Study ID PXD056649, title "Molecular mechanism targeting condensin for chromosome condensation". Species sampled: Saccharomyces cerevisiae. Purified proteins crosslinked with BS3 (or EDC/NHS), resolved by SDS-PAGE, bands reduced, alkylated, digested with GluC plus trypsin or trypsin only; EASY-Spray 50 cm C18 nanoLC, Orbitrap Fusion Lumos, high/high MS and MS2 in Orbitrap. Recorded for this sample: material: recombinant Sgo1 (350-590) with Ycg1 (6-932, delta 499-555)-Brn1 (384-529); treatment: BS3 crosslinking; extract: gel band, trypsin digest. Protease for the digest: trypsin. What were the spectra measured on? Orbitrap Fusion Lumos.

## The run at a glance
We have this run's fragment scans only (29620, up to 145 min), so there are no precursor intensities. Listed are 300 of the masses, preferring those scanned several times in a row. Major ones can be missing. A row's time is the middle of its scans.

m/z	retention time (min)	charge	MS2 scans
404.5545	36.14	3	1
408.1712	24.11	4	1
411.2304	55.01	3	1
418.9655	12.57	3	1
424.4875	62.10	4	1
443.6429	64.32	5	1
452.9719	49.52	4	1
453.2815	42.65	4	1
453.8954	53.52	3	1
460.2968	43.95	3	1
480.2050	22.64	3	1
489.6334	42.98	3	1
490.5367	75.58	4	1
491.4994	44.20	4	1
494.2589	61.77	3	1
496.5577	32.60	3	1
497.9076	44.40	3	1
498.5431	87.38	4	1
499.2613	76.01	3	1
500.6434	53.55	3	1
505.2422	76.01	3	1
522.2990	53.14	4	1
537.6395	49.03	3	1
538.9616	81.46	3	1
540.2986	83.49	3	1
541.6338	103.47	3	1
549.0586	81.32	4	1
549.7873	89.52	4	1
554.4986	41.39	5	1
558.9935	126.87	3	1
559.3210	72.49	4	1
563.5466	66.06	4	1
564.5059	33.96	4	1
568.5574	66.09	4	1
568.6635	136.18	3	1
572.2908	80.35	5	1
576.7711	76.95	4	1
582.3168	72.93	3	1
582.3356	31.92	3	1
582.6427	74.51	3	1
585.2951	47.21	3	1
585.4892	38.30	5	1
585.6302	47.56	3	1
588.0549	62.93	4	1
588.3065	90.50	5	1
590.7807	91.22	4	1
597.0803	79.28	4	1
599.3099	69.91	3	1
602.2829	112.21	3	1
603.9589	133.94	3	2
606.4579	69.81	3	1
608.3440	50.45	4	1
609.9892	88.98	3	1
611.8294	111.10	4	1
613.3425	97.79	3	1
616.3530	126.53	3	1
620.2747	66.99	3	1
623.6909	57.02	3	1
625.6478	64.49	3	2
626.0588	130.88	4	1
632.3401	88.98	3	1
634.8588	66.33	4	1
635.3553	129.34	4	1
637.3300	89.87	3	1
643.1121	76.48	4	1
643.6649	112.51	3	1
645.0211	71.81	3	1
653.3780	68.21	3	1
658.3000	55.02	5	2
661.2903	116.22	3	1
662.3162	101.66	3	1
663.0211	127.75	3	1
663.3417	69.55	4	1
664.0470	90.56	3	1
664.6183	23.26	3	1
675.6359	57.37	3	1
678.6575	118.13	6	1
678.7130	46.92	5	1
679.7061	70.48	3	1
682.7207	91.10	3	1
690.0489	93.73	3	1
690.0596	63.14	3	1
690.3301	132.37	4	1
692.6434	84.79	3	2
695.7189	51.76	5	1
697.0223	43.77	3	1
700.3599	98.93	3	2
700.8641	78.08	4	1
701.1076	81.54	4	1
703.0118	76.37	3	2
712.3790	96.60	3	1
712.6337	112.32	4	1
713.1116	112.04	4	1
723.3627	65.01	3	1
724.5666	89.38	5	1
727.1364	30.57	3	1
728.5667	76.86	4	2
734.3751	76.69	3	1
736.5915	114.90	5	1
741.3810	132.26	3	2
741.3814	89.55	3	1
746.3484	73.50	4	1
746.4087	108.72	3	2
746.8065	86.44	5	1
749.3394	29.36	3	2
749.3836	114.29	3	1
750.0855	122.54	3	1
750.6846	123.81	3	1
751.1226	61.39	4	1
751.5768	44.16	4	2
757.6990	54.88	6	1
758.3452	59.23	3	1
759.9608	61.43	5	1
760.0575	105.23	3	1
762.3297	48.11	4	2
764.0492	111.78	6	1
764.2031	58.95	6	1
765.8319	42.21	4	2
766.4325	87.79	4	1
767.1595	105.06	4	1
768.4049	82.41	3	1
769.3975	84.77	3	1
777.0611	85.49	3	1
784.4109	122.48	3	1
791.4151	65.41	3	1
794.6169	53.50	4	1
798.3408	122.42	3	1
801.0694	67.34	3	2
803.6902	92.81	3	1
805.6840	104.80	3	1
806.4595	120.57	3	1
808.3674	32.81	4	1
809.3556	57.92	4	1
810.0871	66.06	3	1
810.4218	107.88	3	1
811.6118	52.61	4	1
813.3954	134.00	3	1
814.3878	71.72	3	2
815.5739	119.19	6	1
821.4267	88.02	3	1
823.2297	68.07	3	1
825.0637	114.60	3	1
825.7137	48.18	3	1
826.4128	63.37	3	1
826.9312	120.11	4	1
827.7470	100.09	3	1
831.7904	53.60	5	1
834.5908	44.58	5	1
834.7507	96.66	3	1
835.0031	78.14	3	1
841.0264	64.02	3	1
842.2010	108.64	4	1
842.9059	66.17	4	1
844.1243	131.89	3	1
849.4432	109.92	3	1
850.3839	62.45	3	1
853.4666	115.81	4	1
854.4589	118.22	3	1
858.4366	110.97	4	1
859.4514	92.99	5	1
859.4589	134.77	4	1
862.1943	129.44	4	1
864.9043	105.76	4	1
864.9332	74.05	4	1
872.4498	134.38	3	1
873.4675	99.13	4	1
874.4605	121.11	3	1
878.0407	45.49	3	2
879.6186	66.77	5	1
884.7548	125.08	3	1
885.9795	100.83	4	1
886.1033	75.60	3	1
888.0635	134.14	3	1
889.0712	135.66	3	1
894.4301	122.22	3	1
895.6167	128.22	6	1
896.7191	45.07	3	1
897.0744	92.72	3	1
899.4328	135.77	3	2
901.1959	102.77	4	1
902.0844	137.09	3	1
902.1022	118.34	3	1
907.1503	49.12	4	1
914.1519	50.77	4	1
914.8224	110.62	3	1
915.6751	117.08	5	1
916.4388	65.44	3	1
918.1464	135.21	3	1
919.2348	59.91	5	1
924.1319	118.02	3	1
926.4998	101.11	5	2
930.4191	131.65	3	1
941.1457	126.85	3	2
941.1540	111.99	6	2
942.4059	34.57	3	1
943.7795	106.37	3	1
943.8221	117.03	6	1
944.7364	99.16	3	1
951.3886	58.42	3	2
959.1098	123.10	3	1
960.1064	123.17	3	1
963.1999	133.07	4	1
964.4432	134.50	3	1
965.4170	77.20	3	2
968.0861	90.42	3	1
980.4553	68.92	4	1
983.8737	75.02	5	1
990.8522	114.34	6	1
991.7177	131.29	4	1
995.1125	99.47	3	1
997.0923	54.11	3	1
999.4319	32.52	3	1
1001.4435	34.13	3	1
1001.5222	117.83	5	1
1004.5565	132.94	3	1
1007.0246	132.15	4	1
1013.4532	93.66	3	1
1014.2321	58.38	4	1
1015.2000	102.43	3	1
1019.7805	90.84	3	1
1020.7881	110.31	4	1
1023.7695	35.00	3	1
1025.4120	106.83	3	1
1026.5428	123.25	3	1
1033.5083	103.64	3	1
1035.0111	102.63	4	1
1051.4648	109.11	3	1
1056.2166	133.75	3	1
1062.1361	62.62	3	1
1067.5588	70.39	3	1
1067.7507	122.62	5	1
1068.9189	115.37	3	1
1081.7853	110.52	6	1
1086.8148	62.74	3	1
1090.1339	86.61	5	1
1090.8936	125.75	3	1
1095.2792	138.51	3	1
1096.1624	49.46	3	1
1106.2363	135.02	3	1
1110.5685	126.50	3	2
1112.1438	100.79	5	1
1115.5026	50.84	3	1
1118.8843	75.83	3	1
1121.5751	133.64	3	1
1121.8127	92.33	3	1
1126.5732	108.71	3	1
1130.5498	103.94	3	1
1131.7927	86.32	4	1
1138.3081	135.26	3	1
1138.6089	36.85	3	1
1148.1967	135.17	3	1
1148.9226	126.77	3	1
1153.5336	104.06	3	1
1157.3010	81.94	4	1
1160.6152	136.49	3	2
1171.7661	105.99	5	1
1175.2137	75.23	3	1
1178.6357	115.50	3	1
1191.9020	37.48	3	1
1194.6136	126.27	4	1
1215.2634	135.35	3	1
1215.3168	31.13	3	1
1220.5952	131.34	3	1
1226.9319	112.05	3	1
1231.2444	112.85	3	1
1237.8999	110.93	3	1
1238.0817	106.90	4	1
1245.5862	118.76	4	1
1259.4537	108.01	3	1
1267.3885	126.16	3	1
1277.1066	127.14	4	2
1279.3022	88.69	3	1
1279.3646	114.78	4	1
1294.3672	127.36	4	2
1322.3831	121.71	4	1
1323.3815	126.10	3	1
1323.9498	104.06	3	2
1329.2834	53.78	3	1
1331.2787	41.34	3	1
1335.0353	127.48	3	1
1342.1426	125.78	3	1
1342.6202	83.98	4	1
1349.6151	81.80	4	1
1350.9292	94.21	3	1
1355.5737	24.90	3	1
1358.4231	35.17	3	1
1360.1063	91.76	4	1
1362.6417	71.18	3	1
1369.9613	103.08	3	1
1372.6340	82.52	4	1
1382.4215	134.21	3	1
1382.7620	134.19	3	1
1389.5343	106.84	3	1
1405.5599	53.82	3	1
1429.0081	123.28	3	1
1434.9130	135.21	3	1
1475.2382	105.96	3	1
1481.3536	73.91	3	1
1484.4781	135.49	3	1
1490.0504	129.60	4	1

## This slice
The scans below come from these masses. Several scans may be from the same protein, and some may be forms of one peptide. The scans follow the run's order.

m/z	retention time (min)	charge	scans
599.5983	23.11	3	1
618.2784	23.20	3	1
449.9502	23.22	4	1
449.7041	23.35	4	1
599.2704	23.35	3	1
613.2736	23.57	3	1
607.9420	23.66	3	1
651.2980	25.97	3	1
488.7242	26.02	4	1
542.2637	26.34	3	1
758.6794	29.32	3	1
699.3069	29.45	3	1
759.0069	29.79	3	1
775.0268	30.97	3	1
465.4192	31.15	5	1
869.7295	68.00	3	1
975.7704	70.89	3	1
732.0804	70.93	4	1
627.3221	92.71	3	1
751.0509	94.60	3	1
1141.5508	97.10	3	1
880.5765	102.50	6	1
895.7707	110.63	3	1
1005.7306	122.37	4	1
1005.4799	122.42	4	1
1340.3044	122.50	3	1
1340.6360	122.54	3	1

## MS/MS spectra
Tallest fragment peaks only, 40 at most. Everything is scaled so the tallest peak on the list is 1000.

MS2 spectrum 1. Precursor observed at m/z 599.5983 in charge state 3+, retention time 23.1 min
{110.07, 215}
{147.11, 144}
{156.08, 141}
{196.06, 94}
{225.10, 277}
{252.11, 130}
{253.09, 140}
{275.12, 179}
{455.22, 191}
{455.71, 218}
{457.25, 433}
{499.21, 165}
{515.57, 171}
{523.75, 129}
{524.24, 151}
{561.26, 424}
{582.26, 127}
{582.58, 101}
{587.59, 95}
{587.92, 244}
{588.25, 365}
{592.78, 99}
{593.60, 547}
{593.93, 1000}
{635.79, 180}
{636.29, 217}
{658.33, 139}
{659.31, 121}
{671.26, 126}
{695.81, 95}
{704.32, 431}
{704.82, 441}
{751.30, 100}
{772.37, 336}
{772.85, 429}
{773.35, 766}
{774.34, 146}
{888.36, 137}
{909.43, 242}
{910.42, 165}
Ions assigned: {"457.25": "y4", "658.33": "y6", "772.37": "y7", "909.43": "y8", "455.22": "y8^2+", "523.75": "y9^2+", "635.79": "y11^2+", "704.32": "y12^2+", "772.85": "y13^2+", "515.57": "y13^3+", "561.26": "y14^3+", "253.09": "b2", "751.30": "b6", "888.36": "b7", "695.81": "y12-NH3^2+", "225.10": "a2", "593.60": "parent-H2O^3+", "593.93": "parent-NH3^3+", "252.11": "int. HN", "275.12": "int. HH", "499.21": "int. HHHS", "110.07": "immonium H", "704.82": "y12^2+ isotope", "773.35": "y13^2+ isotope"}
Rank 1: N[Deamidated]HHHSHHHNSNGPQR
Conf.: probable, 95%

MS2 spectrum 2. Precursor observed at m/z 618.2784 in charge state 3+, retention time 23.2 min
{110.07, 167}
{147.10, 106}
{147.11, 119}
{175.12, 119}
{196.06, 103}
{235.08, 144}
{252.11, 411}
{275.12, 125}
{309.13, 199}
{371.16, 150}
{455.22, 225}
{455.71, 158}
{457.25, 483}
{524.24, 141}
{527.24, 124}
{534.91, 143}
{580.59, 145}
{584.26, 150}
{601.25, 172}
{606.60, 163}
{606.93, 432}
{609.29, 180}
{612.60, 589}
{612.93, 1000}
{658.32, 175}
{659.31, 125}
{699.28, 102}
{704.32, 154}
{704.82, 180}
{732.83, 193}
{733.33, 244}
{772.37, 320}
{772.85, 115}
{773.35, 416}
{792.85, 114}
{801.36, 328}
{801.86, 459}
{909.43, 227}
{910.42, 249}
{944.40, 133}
Ions assigned: {"175.12": "y1", "457.25": "y4", "658.32": "y6", "772.37": "y7", "909.43": "y8", "455.22": "y8^2+", "732.83": "y12^2+", "801.36": "y13^2+", "252.11": "b2", "944.40": "b7", "792.85": "y13-NH3^2+", "235.08": "b2-NH3", "371.16": "b3-H2O", "612.60": "parent-NH3^3+", "275.12": "int. HH", "110.07": "immonium H", "612.93": "parent-NH3^3+ isotope", "733.33": "y12^2+ isotope", "801.86": "y13^2+ isotope"}
Rank 1: NHHHSHH[Carbamidomethyl]HNSNGPQR
Conf.: unlikely, 20%
Not ruled out: NHHHSH[Carbamidomethyl]HHNSNGPQR [unlikely, 20%]; NHHH[Carbamidomethyl]SHHHNSNGPQR [unlikely, 20%]; NHH[Carbamidomethyl]HSHHHNSNGPQR [unlikely, 10%]
Same sequence; the site is what is uncertain.

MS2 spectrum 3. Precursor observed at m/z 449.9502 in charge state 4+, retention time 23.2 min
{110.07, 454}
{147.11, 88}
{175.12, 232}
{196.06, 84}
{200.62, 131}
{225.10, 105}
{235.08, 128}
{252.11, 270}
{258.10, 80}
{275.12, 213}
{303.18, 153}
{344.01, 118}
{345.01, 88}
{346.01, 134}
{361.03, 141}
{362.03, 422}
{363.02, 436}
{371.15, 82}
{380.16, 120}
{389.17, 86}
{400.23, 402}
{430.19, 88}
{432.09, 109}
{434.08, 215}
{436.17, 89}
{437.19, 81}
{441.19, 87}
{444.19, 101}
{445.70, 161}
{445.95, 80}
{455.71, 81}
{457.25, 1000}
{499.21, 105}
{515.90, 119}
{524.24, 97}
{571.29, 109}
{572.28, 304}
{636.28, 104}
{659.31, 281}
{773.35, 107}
Ions assigned: {"175.12": "y1", "303.18": "y2", "400.23": "y3", "200.62": "y3^2+", "457.25": "y4", "572.28": "y5", "659.31": "y6", "773.35": "y7", "455.71": "y8^2+", "524.24": "y9^2+", "636.28": "y11^2+", "515.90": "y13^3+", "252.11": "b2", "389.17": "b3", "444.19": "b7^2+", "380.16": "b9^3+", "235.08": "b2-NH3", "371.15": "b3-H2O", "445.70": "parent-NH3^4+", "225.10": "int. HS", "275.12": "int. HH", "499.21": "int. HHHS", "110.07": "immonium H", "445.95": "parent-NH3^4+ isotope"}
Rank 1: NHHHSHHHNSN[Deamidated]GPQR
Conf.: confident, 99%

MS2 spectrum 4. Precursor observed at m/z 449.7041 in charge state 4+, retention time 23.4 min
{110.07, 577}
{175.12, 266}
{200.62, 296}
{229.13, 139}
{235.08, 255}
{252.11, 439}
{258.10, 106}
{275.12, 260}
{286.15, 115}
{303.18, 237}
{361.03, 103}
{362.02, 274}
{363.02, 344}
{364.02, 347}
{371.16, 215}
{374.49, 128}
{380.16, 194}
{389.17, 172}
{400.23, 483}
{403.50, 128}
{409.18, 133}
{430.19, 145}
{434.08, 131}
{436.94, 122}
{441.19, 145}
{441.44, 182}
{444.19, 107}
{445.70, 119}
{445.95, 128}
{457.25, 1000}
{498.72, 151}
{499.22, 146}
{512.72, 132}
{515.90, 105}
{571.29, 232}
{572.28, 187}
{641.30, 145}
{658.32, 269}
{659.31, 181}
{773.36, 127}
Against scan 3, this peptide measures about 0.98 Da lighter. Recurring here: scan 3's b3, b7^2+, b9^3+, y1, y2, y3, y3^2+ and y4. Moved by the same mass: scan 3's y5 to 571.29, y6 to 658.32.
Ions assigned: {"175.12": "y1", "303.18": "y2", "400.23": "y3", "200.62": "y3^2+", "457.25": "y4", "229.13": "y4^2+", "571.29": "y5", "286.15": "y5^2+", "658.32": "y6", "252.11": "b2", "389.17": "b3", "444.19": "b7^2+", "512.72": "b8^2+", "380.16": "b9^3+", "409.18": "b10^3+", "641.30": "y6-NH3", "235.08": "b2-NH3", "371.16": "b3-H2O", "275.12": "int. HH", "499.22": "int. HHHS", "110.07": "immonium H"}
Rank 1: NHHHSHHHNSNGPQR
Conf.: confident, 99%

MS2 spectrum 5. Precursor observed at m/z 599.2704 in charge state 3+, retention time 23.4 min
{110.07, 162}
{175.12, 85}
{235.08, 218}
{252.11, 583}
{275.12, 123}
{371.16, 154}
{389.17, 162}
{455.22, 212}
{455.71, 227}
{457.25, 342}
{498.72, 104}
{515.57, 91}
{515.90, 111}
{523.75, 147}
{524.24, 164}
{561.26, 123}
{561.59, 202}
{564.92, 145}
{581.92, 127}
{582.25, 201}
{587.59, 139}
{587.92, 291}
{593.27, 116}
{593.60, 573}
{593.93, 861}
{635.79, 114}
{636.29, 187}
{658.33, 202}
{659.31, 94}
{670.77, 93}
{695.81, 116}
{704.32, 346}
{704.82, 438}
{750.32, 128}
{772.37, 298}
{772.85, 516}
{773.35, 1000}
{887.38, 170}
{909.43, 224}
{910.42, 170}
Same neutral mass as scan 4, at another charge and at about the same time. The peaks in common include scan 4's b2, b3, y1, y4 and y6.
Ions assigned: {"175.12": "y1", "457.25": "y4", "658.33": "y6", "772.37": "y7", "909.43": "y8", "455.22": "y8^2+", "523.75": "y9^2+", "635.79": "y11^2+", "704.32": "y12^2+", "772.85": "y13^2+", "515.57": "y13^3+", "561.26": "y14^3+", "252.11": "b2", "389.17": "b3", "750.32": "b6", "887.38": "b7", "695.81": "y12-NH3^2+", "235.08": "b2-NH3", "371.16": "b3-H2O", "593.27": "parent-H2O^3+", "593.60": "parent-NH3^3+", "275.12": "int. HH", "110.07": "immonium H", "515.90": "y13^3+ isotope", "561.59": "y14^3+ isotope", "593.93": "parent-NH3^3+ isotope", "704.82": "y12^2+ isotope"}
Rank 1: NHHHSHHHNSNGPQR
Conf.: confident, 99%

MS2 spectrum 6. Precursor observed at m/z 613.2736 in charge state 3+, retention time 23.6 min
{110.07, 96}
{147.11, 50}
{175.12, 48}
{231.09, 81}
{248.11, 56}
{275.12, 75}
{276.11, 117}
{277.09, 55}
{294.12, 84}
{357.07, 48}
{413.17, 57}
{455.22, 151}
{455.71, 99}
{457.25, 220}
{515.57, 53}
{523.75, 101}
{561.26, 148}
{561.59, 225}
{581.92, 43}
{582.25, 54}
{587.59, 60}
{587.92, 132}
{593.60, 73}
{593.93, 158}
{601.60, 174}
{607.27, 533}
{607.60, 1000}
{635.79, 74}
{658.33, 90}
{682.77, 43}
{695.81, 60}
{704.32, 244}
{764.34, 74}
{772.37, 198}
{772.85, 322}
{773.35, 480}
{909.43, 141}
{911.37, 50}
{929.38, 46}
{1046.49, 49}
Against scan 5, the neutral mass is about 42.01 Da heavier. Recurring here: scan 5's y8, y8^2+, y9^2+, y11^2+, y12^2+, y13^2+, y13^3+ and y14^3+. Moved by the same mass: scan 5's b2 to 294.12, b7 to 929.38.
Ions assigned: {"175.12": "y1", "457.25": "y4", "658.33": "y6", "772.37": "y7", "909.43": "y8", "455.22": "y8^2+", "1046.49": "y9", "523.75": "y9^2+", "635.79": "y11^2+", "704.32": "y12^2+", "772.85": "y13^2+", "515.57": "y13^3+", "561.26": "y14^3+", "294.12": "b2", "929.38": "b7", "695.81": "y12-NH3^2+", "764.34": "y13-NH3^2+", "276.11": "b2-H2O", "277.09": "b2-NH3", "413.17": "b3-H2O", "911.37": "b7-H2O", "682.77": "b11-NH3^2+", "607.27": "parent-H2O^3+", "607.60": "parent-NH3^3+", "275.12": "int. HH", "110.07": "immonium H", "561.59": "y14^3+ isotope", "773.35": "y13^2+ isotope"}
Rank 1: [Acetyl]-NHHHSHHHNSNGPQR
Conf.: likely, 80%

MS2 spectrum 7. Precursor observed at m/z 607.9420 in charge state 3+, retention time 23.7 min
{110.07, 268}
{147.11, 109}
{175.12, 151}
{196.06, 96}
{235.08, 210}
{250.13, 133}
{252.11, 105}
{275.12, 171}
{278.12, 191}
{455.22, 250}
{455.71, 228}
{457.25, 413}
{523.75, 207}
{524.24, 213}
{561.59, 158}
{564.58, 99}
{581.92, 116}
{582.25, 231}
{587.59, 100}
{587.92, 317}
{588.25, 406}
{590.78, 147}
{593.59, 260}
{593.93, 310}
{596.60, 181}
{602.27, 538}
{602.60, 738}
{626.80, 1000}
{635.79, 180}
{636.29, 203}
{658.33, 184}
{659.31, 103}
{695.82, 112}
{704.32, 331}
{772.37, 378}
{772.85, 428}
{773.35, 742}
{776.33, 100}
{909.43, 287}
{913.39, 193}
Compared with scan 5, the neutral mass is about 26.01 Da heavier. Shared peaks include that scan's y6, y7, y8, y8^2+, y9^2+, y11^2+, y12^2+ and y13^2+. Moved by the same mass: scan 5's b2 to 278.12, b6 to 776.33, b7 to 913.39.
Ions assigned: {"175.12": "y1", "457.25": "y4", "658.33": "y6", "772.37": "y7", "909.43": "y8", "455.22": "y8^2+", "523.75": "y9^2+", "635.79": "y11^2+", "704.32": "y12^2+", "772.85": "y13^2+", "278.12": "b2", "776.33": "b6", "913.39": "b7", "250.13": "a2", "602.27": "parent-NH3^3+", "252.11": "int. HN", "275.12": "int. HH", "110.07": "immonium H", "524.24": "y9^2+ isotope", "602.60": "parent-NH3^3+ isotope", "773.35": "y13^2+ isotope"}
Rank 1: [Delta:H(2)C(2)]-NHHHSHHHNSNGPQR
Conf.: likely, 75%

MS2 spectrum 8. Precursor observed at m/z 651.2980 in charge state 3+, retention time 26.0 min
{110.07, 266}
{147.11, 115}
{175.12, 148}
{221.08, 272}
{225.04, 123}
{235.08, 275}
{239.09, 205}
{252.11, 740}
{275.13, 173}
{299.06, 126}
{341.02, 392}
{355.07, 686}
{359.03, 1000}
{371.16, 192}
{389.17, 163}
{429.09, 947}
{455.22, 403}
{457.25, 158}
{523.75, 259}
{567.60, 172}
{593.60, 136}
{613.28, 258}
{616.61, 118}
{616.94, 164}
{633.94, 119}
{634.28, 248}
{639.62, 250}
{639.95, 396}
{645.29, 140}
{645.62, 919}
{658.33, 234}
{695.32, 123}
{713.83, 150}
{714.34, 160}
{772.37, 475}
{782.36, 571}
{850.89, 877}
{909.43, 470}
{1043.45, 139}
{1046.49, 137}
Against scan 5, the neutral mass is about 156.08 Da heavier. Shared peaks include that scan's y1, y4, y6, y7, y8, y8^2+ and y9^2+.
Ions assigned: {"175.12": "y1", "457.25": "y4", "658.33": "y6", "772.37": "y7", "909.43": "y8", "455.22": "y8^2+", "1046.49": "y9", "523.75": "y9^2+", "695.32": "y12-H2O^2+", "645.62": "parent-NH3^3+", "389.17": "int. NHH", "110.07": "immonium H"}
Rank 1: RNHHHSHHHNSNGPQR
Conf.: likely, 75%
Not ruled out: NHHHSHHHNSNGPQRR [unlikely, 10%]
The evidence is split between these peptides.

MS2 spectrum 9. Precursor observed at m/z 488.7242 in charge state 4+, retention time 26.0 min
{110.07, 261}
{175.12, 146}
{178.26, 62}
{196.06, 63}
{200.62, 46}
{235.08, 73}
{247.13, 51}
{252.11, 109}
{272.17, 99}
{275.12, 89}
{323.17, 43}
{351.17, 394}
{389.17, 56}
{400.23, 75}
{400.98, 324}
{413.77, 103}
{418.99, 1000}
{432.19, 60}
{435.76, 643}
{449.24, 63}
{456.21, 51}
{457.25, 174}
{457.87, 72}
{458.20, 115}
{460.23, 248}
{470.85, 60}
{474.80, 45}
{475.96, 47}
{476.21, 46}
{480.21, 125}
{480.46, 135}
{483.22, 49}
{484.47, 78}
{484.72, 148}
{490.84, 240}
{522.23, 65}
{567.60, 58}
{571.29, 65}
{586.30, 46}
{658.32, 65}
Against scan 5, the neutral mass is about 156.08 Da heavier. The peaks in common include that scan's y1, y4 and y6.
Ions assigned: {"175.12": "y1", "400.23": "y3", "200.62": "y3^2+", "457.25": "y4", "571.29": "y5", "658.32": "y6", "522.23": "b8^2+", "484.47": "parent-NH3^4+", "110.07": "immonium H", "484.72": "parent-NH3^4+ isotope"}
Rank 1: RNHHHSHHHNSNGPQR
Conf.: likely, 80%

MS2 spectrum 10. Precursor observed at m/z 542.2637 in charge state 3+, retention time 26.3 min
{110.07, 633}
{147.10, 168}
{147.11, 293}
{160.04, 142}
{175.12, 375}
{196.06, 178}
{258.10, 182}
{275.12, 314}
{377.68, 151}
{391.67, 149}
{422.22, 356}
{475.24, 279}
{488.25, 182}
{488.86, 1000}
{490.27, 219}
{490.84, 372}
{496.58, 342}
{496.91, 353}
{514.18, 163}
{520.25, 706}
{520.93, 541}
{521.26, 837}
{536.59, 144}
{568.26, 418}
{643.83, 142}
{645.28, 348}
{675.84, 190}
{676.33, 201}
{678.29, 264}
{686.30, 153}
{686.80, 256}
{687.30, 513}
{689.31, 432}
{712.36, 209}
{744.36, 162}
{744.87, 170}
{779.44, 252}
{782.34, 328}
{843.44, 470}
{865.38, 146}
Ions assigned: {"147.11": "y1", "490.27": "y4", "843.44": "y7", "422.22": "y7^2+", "675.84": "y11^2+", "744.36": "y12^2+", "496.58": "y12^3+", "275.12": "b2", "645.28": "b5", "782.34": "b6", "391.67": "b6^2+", "568.26": "b9^2+", "779.44": "y7-CH4SO", "643.83": "y11-CH4SO^2+", "712.36": "y12-CH4SO^2+", "520.93": "parent-CH4SO^3+", "536.59": "parent-NH3^3+", "110.07": "immonium H", "496.91": "y12^3+ isotope", "521.26": "parent-CH4SO^3+ isotope", "744.87": "y12^2+ isotope"}
Rank 1: HHNQQHPQQPM[Oxidation]VK
Conf.: confident, 99%

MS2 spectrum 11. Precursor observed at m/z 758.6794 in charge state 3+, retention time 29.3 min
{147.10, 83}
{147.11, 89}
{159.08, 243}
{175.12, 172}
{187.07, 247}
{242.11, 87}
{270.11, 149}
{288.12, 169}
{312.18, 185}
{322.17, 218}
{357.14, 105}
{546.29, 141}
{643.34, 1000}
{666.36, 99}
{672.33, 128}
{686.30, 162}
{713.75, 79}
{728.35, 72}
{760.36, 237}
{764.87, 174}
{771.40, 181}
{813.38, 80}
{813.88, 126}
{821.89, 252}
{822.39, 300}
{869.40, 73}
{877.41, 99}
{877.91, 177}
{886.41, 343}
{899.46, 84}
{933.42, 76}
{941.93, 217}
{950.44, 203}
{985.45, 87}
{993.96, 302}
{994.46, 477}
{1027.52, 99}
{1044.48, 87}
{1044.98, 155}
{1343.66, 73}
Ions assigned: {"175.12": "y1", "312.18": "y2", "546.29": "y4", "643.34": "y5", "322.17": "y5^2+", "771.40": "y6", "899.46": "y7", "1027.52": "y8", "1343.66": "y11", "672.33": "y11^2+", "764.87": "y13^2+", "821.89": "y14^2+", "886.41": "y15^2+", "950.44": "y16^2+", "993.96": "y17^2+", "1044.48": "y18^2+", "187.07": "b2", "288.12": "b3", "813.38": "y14-NH3^2+", "877.41": "y15-H2O^2+", "877.91": "y15-NH3^2+", "941.93": "y16-NH3^2+", "985.45": "y17-NH3^2+", "270.11": "b3-H2O", "357.14": "b4-H2O", "159.08": "a2", "813.88": "y14-NH3^2+ isotope", "822.39": "y14^2+ isotope", "994.46": "y17^2+ isotope", "1044.98": "y18^2+ isotope"}
Rank 1: DATSQENGQSTQQQQPPHHR
Conf.: confident, 99%

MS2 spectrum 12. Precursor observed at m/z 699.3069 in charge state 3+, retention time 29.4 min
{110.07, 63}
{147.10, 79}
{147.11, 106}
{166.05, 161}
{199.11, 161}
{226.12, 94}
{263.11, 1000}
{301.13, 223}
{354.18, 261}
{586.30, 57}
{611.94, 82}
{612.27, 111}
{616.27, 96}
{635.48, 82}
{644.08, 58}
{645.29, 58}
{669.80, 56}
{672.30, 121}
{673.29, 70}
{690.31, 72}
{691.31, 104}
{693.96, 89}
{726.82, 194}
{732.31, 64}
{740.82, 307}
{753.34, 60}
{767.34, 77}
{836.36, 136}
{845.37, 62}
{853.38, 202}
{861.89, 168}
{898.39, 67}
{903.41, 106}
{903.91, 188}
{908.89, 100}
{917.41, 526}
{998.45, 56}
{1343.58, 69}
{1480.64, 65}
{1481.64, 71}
Ions assigned: {"166.05": "y1", "263.11": "y2", "616.27": "y5", "753.34": "y6", "898.39": "y14^2+", "301.13": "b2", "836.36": "b6", "1343.58": "b10", "672.30": "b10^2+", "1480.64": "b11", "740.82": "b11^2+", "853.38": "b13^2+", "917.41": "b14^2+", "199.11": "y2-CH4SO", "732.31": "b11-NH3^2+", "908.89": "b14-NH3^2+", "226.12": "int. PQ", "354.18": "int. PQQ", "110.07": "immonium H", "1481.64": "b11 isotope"}
Rank 1: YHNHFHHNQQHPQQPM[Oxidation]
Conf.: probable, 90%

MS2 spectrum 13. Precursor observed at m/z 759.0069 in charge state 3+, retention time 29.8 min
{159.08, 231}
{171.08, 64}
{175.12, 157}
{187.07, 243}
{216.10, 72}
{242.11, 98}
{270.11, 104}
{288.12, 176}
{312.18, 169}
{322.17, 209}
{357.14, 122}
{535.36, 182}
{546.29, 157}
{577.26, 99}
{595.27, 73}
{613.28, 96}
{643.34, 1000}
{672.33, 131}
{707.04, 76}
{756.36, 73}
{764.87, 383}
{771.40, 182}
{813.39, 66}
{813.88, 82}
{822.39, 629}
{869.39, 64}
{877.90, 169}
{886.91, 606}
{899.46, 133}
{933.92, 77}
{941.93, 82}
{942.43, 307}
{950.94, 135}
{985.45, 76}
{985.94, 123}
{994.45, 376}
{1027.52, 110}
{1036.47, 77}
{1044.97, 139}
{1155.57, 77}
Compared with scan 11, the neutral mass is about 0.98 Da heavier. The peaks in common include that scan's y4, y5, y5^2+, y6, y7, y8, y11^2+ and y13^2+. Moved by the same mass, divided by the ion's charge: scan 11's y14^2+ to 822.39, y15^2+ to 886.91, y16^2+ to 950.94, y17^2+ to 994.45, y18^2+ to 1044.97.
Ions assigned: {"175.12": "y1", "312.18": "y2", "546.29": "y4", "643.34": "y5", "322.17": "y5^2+", "771.40": "y6", "899.46": "y7", "1027.52": "y8", "1155.57": "y9", "672.33": "y11^2+", "764.87": "y13^2+", "822.39": "y14^2+", "886.91": "y15^2+", "950.94": "y16^2+", "994.45": "y17^2+", "1044.97": "y18^2+", "187.07": "b2", "288.12": "b3", "756.36": "y13-NH3^2+", "813.39": "y14-H2O^2+", "813.88": "y14-NH3^2+", "877.90": "y15-H2O^2+", "941.93": "y16-H2O^2+", "942.43": "y16-NH3^2+", "985.45": "y17-H2O^2+", "985.94": "y17-NH3^2+", "270.11": "b3-H2O", "357.14": "b4-H2O", "159.08": "a2", "216.10": "int. SQ"}
Rank 1: DATSQEN[Deamidated]GQSTQQQQPPHHR
Conf.: confident, 98%

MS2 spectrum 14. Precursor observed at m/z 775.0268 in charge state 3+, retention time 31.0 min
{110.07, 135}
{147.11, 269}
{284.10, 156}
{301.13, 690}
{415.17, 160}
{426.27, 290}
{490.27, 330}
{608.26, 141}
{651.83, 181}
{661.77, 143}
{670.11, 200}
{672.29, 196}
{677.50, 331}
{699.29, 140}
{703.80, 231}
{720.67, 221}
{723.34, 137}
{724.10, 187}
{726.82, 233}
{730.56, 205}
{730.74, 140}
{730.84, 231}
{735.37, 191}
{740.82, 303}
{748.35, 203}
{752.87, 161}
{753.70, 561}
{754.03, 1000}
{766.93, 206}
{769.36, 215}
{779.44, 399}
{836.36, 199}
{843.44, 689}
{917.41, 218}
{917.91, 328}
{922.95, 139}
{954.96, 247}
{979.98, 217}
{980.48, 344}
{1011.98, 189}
Against scan 12, this peptide measures about 227.16 Da heavier. Shared peaks include that scan's b2, b6, b10^2+, b11^2+ and b14^2+. Moved by the same mass, divided by the ion's charge: scan 12's y2 to 490.27 (y4 here), y5 to 843.44 (y7 here), y14^2+ to 1011.98 (y16^2+ here).
Ions assigned: {"147.11": "y1", "490.27": "y4", "843.44": "y7", "954.96": "y15^2+", "1011.98": "y16^2+", "720.67": "y17^3+", "301.13": "b2", "415.17": "b3", "699.29": "b5", "836.36": "b6", "608.26": "b9^2+", "672.29": "b10^2+", "740.82": "b11^2+", "917.41": "b14^2+", "426.27": "y4-CH4SO", "779.44": "y7-CH4SO", "922.95": "y15-CH4SO^2+", "979.98": "y16-CH4SO^2+", "753.70": "parent-CH4SO^3+", "769.36": "parent-NH3^3+", "110.07": "immonium H", "754.03": "parent-CH4SO^3+ isotope", "917.91": "b14^2+ isotope", "980.48": "y16-CH4SO^2+ isotope"}
Rank 1: YHNHFHHNQQHPQQPM[Oxidation]VK
Conf.: confident, 99%

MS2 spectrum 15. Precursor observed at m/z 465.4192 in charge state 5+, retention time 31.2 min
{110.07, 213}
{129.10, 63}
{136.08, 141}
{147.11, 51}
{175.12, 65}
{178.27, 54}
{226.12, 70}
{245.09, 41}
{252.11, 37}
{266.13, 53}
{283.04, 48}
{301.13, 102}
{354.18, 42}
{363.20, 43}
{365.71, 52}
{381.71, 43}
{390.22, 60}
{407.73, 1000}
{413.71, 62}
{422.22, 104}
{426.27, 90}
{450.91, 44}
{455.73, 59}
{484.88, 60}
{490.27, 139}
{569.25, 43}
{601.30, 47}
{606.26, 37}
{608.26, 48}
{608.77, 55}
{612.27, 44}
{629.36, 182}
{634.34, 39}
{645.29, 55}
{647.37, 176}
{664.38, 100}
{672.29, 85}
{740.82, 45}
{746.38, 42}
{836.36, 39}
The same neutral mass as scan 14, at another charge and at about the same time. The peaks in common include that scan's b2, b6, b9^2+, b10^2+, b11^2+, y1 and y4.
Ions assigned: {"147.11": "y1", "490.27": "y4", "746.38": "y6", "422.22": "y7^2+", "301.13": "b2", "836.36": "b6", "608.26": "b9^2+", "672.29": "b10^2+", "740.82": "b11^2+", "569.25": "b13^3+", "129.10": "y1-H2O", "426.27": "y4-CH4SO", "601.30": "y5-NH3", "390.22": "y7-CH4SO^2+", "413.71": "y7-NH3^2+", "354.18": "int. PQQ", "110.07": "immonium H", "136.08": "immonium Y", "608.77": "b9^2+ isotope"}
Rank 1: YHNHFHHNQQHPQQPM[Oxidation]VK
Conf.: confident, 99%

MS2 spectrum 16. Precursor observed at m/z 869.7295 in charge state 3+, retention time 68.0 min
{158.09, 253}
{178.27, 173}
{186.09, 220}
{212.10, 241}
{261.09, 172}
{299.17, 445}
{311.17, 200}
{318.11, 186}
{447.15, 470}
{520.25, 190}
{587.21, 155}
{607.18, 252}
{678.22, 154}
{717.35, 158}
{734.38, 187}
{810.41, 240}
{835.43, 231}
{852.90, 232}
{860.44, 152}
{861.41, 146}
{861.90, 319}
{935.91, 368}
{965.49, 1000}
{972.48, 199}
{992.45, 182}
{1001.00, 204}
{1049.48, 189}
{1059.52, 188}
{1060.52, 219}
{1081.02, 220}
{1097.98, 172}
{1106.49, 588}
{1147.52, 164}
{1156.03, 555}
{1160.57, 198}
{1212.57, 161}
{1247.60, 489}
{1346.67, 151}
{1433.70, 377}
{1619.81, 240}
Ions assigned: nothing assigned
Rank 1: unknown

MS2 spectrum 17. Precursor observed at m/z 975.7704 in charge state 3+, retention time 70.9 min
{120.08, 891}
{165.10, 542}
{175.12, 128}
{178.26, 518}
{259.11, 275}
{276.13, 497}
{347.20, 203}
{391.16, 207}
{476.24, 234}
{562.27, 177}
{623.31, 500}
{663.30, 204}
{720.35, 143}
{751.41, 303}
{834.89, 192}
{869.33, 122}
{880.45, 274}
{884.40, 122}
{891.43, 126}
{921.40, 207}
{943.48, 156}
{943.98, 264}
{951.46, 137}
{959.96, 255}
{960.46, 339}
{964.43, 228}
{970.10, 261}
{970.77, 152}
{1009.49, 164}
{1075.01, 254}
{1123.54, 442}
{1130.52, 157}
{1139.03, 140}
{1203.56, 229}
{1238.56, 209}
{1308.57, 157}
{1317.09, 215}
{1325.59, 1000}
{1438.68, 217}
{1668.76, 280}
Ions assigned: {"175.12": "y1", "347.20": "y3", "476.24": "y4", "623.31": "y5", "751.41": "y6", "880.45": "y7", "1009.49": "y8", "1123.54": "y9", "562.27": "y9^2+", "1238.56": "y10", "1325.59": "y11", "663.30": "y11^2+", "1438.68": "y12", "1668.76": "y14", "834.89": "y14^2+", "891.43": "y15^2+", "959.96": "y16^2+", "1075.01": "y18^2+", "1139.03": "y19^2+", "1203.56": "y20^2+", "276.13": "b2", "391.16": "b3", "165.10": "y3-H2O^2+", "1308.57": "y11-NH3", "951.46": "y16-NH3^2+", "1130.52": "y19-NH3^2+", "1317.09": "y22-NH3^2+", "259.11": "b2-NH3", "970.10": "parent-NH3^3+", "120.08": "immonium F", "960.46": "y16^2+ isotope"}
Rank 1: FQDEEQTEHLTELSDNEEKFEATR
Conf.: likely, 75%

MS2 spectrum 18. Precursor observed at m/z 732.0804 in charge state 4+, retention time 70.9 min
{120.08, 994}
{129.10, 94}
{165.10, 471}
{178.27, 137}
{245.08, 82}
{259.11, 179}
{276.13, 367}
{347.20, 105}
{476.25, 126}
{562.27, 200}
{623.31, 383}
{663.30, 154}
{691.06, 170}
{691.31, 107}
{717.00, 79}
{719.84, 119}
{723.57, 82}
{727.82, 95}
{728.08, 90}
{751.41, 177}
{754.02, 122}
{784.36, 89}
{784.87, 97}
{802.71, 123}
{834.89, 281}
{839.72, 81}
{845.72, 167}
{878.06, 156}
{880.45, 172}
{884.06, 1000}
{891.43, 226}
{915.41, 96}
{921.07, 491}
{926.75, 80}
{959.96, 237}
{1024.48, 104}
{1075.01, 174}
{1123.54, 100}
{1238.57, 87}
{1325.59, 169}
Ions assigned: {"347.20": "y3", "476.25": "y4", "623.31": "y5", "751.41": "y6", "880.45": "y7", "1123.54": "y9", "562.27": "y9^2+", "1238.57": "y10", "1325.59": "y11", "663.30": "y11^2+", "719.84": "y12^2+", "784.36": "y13^2+", "834.89": "y14^2+", "891.43": "y15^2+", "959.96": "y16^2+", "1024.48": "y17^2+", "1075.01": "y18^2+", "717.00": "y18^3+", "802.71": "y20^3+", "845.72": "y21^3+", "926.75": "y23^3+", "276.13": "b2", "165.10": "y3-H2O^2+", "259.11": "b2-NH3", "727.82": "parent-NH3^4+", "245.08": "int. DE", "120.08": "immonium F", "728.08": "parent-NH3^4+ isotope", "784.87": "y13^2+ isotope"}
Rank 1: FQDEEQTEHLTELSDNEEKFEATR
Conf.: likely, 75%

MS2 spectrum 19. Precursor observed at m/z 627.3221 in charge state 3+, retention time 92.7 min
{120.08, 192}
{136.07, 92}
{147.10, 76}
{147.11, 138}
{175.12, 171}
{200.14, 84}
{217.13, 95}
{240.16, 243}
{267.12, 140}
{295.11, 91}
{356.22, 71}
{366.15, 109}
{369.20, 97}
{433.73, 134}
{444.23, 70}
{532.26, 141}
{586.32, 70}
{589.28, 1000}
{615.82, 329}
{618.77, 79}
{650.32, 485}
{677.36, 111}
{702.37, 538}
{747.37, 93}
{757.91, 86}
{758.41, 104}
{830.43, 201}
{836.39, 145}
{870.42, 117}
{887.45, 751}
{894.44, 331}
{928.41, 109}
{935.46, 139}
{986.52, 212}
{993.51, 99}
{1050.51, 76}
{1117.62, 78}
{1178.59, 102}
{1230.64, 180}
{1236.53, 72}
Ions assigned: {"175.12": "y1", "369.20": "y3", "532.26": "y4", "589.28": "y5", "702.37": "y6", "830.43": "y7", "887.45": "y8", "444.23": "y8^2+", "986.52": "y9", "1230.64": "y11", "615.82": "y11^2+", "870.42": "y8-NH3", "200.14": "int. AK", "267.12": "int. M[Oxidation]F-CO", "295.11": "int. M[Oxidation]F", "366.15": "int. M[Oxidation]FA", "120.08": "immonium F", "136.07": "immonium Y"}
Rank 1: RM[Oxidation]FAKPFVGQLGYGHR
Conf.: probable, 90%

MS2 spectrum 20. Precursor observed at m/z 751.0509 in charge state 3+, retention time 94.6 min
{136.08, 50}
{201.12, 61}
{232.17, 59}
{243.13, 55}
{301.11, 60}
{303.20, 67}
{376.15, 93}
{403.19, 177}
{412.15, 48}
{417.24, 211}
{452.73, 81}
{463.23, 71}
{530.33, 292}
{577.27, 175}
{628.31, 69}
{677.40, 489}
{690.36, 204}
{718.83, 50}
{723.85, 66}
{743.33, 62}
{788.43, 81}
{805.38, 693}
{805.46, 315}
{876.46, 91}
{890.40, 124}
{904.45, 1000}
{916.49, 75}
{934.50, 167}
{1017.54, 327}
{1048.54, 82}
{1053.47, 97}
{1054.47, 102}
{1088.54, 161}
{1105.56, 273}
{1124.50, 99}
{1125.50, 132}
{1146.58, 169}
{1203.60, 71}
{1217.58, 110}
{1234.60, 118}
Ions assigned: nothing assigned
Rank 1: not identified

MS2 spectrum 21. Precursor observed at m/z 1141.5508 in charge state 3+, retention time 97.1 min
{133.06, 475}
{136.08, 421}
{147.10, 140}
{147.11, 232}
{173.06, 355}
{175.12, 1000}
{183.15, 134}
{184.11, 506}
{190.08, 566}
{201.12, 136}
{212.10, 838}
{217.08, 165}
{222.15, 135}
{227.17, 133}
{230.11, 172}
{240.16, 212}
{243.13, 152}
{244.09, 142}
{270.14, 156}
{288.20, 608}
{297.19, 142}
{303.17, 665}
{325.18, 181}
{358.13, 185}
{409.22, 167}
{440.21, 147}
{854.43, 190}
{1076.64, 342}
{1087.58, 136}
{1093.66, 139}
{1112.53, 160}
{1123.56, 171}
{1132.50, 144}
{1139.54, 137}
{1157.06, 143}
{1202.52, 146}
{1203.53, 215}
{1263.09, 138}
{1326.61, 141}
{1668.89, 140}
Ions assigned: nothing assigned
Rank 1: no peptide assigned

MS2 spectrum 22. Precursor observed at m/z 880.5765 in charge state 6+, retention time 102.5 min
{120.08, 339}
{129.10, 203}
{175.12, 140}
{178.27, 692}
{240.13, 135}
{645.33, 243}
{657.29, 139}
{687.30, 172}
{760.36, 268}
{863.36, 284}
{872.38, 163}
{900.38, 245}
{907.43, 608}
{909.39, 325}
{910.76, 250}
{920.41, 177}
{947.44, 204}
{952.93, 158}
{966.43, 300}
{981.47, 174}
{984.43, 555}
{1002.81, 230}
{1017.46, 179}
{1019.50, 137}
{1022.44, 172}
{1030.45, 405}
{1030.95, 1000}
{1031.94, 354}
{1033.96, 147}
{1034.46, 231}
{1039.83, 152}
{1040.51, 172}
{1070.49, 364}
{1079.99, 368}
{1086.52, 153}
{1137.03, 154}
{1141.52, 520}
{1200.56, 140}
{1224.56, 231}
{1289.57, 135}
Ions assigned: nothing assigned
Rank 1: not identified

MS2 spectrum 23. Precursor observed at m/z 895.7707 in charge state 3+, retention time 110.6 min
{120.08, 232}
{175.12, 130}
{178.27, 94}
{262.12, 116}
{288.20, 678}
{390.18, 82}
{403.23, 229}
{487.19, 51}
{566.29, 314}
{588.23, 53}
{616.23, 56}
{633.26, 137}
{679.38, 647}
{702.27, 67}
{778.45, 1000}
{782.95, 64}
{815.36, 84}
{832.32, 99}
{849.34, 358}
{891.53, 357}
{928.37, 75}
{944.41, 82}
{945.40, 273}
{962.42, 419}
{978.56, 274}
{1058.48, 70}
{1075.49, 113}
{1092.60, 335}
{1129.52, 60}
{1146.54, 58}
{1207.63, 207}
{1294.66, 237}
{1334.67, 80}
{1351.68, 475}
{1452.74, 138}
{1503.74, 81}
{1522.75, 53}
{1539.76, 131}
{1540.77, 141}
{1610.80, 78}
Ions assigned: {"175.12": "y1", "288.20": "y2", "403.23": "y3", "566.29": "y4", "679.38": "y5", "778.45": "y6", "891.53": "y7", "978.56": "y8", "1092.60": "y9", "1207.63": "y10", "1294.66": "y11", "1351.68": "y12", "1452.74": "y13", "1539.76": "y14", "1610.80": "y15", "262.12": "b2", "390.18": "b3", "633.26": "b5", "849.34": "b7", "962.42": "b8", "1146.54": "b10", "487.19": "b4-NH3", "616.23": "b5-NH3", "944.41": "b8-H2O", "945.40": "b8-NH3", "1058.48": "b9-NH3", "1129.52": "b10-NH3", "120.08": "immonium F", "1540.77": "y14 isotope"}
Rank 1: FNQNETDILASTGSDNSIVLYDLR
Conf.: confident, 99%

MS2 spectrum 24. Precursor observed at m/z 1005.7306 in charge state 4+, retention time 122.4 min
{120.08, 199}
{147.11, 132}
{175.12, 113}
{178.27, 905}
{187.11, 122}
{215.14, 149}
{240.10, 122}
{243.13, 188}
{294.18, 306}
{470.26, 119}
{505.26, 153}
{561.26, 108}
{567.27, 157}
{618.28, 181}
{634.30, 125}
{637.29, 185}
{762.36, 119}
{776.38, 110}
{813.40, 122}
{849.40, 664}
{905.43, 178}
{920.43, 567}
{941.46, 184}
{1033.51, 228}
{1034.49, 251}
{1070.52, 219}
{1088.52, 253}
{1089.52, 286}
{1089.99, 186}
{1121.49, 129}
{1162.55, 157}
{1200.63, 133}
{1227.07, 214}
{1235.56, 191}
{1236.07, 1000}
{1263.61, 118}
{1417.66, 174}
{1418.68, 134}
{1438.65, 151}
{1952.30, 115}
Ions assigned: {"147.11": "y1", "505.26": "y4", "634.30": "y5", "762.36": "y6", "849.40": "y7", "920.43": "y8", "1033.51": "y9", "1162.55": "y10", "1263.61": "y11", "1236.07": "y22^2+", "243.13": "b2", "813.40": "b8", "941.46": "b9", "1088.52": "b10", "1235.56": "b11", "1227.07": "y22-H2O^2+", "567.27": "b6-H2O", "1070.52": "b10-H2O", "1417.66": "b13-H2O", "215.14": "a2", "294.18": "int. PPV", "120.08": "immonium F", "1089.52": "b10 isotope"}
Rank 1: ELVGDALDQFM[Oxidation]ISLPPVPQQEEESSTELASQEQETK via the M+1 peak
Conf.: probable, 90%

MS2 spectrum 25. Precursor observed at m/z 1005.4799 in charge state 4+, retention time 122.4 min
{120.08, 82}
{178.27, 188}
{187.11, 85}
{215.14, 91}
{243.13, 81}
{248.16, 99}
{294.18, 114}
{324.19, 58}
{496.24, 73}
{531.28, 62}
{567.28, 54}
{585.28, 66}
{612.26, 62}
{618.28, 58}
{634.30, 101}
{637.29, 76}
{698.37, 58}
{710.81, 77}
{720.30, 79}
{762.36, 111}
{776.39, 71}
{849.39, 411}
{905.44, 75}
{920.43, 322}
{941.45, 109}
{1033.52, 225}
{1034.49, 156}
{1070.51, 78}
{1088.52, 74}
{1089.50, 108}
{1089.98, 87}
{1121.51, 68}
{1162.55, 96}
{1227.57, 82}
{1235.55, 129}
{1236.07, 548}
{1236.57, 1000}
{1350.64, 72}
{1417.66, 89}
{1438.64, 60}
Ions assigned: {"248.16": "y2", "634.30": "y5", "762.36": "y6", "849.39": "y7", "920.43": "y8", "1033.52": "y9", "1162.55": "y10", "1350.64": "y12", "1089.50": "y19^2+", "1236.07": "y22^2+", "243.13": "b2", "585.28": "b6", "698.37": "b7", "941.45": "b9", "1088.52": "b10", "1235.55": "b11", "710.81": "y13-NH3^2+", "1227.57": "y22-NH3^2+", "324.19": "b3-H2O", "496.24": "b5-H2O", "567.28": "b6-H2O", "1070.51": "b10-H2O", "1417.66": "b13-H2O", "215.14": "a2", "294.18": "int. PPV", "612.26": "int. PQQEE", "120.08": "immonium F", "1236.57": "y22^2+ isotope"}
Rank 1: ELVGDALDQFM[Oxidation]ISLPPVPQQEEESSTELASQEQETK
Conf.: probable, 90%

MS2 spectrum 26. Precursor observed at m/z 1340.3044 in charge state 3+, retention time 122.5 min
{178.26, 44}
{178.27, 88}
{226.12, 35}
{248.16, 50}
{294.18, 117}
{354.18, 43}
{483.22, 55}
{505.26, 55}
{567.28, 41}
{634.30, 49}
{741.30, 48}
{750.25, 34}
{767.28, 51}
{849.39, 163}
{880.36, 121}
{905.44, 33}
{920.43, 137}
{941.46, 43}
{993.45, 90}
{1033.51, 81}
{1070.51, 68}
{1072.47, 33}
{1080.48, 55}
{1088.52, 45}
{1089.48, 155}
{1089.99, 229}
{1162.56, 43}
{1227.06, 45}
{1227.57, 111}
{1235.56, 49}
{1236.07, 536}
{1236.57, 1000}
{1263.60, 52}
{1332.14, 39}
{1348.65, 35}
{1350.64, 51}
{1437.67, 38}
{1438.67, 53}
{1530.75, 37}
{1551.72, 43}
The same neutral mass as scan 25, in a different charge state and at about the same time. Shared peaks include scan 25's y5, y7, y8, y9, y10, y12, y19^2+ and y22^2+.
Ions assigned: {"248.16": "y2", "505.26": "y4", "634.30": "y5", "849.39": "y7", "920.43": "y8", "1033.51": "y9", "1162.56": "y10", "1263.60": "y11", "1350.64": "y12", "1437.67": "y13", "1089.48": "y19^2+", "1236.07": "y22^2+", "941.46": "b9", "1088.52": "b10", "1235.56": "b11", "1348.65": "b12", "1080.48": "y19-H2O^2+", "1227.06": "y22-H2O^2+", "1227.57": "y22-NH3^2+", "567.28": "b6-H2O", "1070.51": "b10-H2O", "1530.75": "b14-H2O", "226.12": "int. PQ", "294.18": "int. PPV", "354.18": "int. PQQ", "483.22": "int. PQQE", "741.30": "int. PQQEEE", "1089.99": "y19^2+ isotope", "1236.57": "y22^2+ isotope", "1438.67": "y13 isotope"}
Rank 1: ELVGDALDQFM[Oxidation]ISLPPVPQQEEESSTELASQEQETK
Conf.: probable, 90%

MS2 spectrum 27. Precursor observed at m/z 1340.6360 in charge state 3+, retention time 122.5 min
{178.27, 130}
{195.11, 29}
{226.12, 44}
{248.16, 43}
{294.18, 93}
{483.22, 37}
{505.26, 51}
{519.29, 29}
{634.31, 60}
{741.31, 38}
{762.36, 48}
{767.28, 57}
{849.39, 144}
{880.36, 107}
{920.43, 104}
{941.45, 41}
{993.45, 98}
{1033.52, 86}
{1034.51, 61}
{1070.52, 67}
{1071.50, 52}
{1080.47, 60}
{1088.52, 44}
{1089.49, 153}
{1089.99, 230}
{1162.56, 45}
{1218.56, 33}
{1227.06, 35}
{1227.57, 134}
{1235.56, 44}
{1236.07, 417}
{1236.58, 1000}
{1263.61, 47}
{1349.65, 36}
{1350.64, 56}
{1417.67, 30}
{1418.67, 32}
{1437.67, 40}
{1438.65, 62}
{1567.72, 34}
Ions assigned: {"248.16": "y2", "505.26": "y4", "634.31": "y5", "762.36": "y6", "849.39": "y7", "920.43": "y8", "1033.52": "y9", "1162.56": "y10", "1263.61": "y11", "1350.64": "y12", "1437.67": "y13", "1089.49": "y19^2+", "1236.07": "y22^2+", "941.45": "b9", "1088.52": "b10", "1235.56": "b11", "1080.47": "y19-H2O^2+", "1227.06": "y22-H2O^2+", "1227.57": "y22-NH3^2+", "1070.52": "b10-H2O", "1071.50": "b10-NH3", "1417.67": "b13-H2O", "195.11": "int. PP", "226.12": "int. PQ", "294.18": "int. PPV", "483.22": "int. PQQE", "519.29": "int. PPVPQ", "741.31": "int. PQQEEE", "1089.99": "y19^2+ isotope", "1236.58": "y22^2+ isotope", "1418.67": "b13-H2O isotope"}
Rank 1: ELVGDALDQFM[Oxidation]ISLPPVPQQEEESSTELASQEQETK via the M+1 peak
Conf.: probable, 90%

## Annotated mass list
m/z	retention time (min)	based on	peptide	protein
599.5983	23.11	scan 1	N[Deamidated]HHHSHHHNSNGPQR	SRO9
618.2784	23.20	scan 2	NHHHSHH[Carbamidomethyl]HNSNGPQR (only a guess)	SRO9, if the peptide is right
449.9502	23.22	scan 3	NHHHSHHHNSN[Deamidated]GPQR	SRO9
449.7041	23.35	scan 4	NHHHSHHHNSNGPQR	SRO9
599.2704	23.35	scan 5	NHHHSHHHNSNGPQR	SRO9
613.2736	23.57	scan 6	[Acetyl]-NHHHSHHHNSNGPQR (uncertain)	SRO9, if the peptide is right
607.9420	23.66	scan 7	[Delta:H(2)C(2)]-NHHHSHHHNSNGPQR (uncertain)	SRO9, if the peptide is right
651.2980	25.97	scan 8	RNHHHSHHHNSNGPQR (uncertain)	SRO9, if the peptide is right
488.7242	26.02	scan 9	RNHHHSHHHNSNGPQR (uncertain)	SRO9, if the peptide is right
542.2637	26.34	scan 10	HHNQQHPQQPM[Oxidation]VK	SRO9
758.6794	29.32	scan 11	DATSQENGQSTQQQQPPHHR	SRO9
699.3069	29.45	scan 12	YHNHFHHNQQHPQQPM[Oxidation]	SRO9
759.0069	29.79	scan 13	DATSQEN[Deamidated]GQSTQQQQPPHHR	SRO9
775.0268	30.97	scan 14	YHNHFHHNQQHPQQPM[Oxidation]VK	SRO9
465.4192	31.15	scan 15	YHNHFHHNQQHPQQPM[Oxidation]VK	SRO9
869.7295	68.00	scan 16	no label	-
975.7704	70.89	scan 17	FQDEEQTEHLTELSDNEEKFEATR (uncertain)	-
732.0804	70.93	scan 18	FQDEEQTEHLTELSDNEEKFEATR (uncertain)	-
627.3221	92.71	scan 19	RM[Oxidation]FAKPFVGQLGYGHR	SOF1
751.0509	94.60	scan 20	no label	-
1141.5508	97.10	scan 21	no label	-
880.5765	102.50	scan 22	no label	-
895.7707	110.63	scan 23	FNQNETDILASTGSDNSIVLYDLR	SOF1
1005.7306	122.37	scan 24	ELVGDALDQFM[Oxidation]ISLPPVPQQEEESSTELASQEQETK via the M+1 peak	SRO9
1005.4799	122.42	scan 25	ELVGDALDQFM[Oxidation]ISLPPVPQQEEESSTELASQEQETK	SRO9
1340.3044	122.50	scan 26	ELVGDALDQFM[Oxidation]ISLPPVPQQEEESSTELASQEQETK	SRO9
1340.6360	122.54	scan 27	ELVGDALDQFM[Oxidation]ISLPPVPQQEEESSTELASQEQETK via the M+1 peak	SRO9

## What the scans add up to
- Scans 1, 3, 4, 5, 10, 11, 12, 13, 14, 15, 24, 25, 26 and 27: 6 peptides of RNA-binding protein SRO9 (SRO9, P25567). These scans cover residues 157-191, 230-247 and 384-419 of its 434 residues. Scans 2, 6, 7, 8 and 9 may belong here too.
- Scans 19 and 23: 2 peptides of Protein SOF1 (SOF1, P33750). These scans cover residues 52-67 and 227-250 of its 489 residues.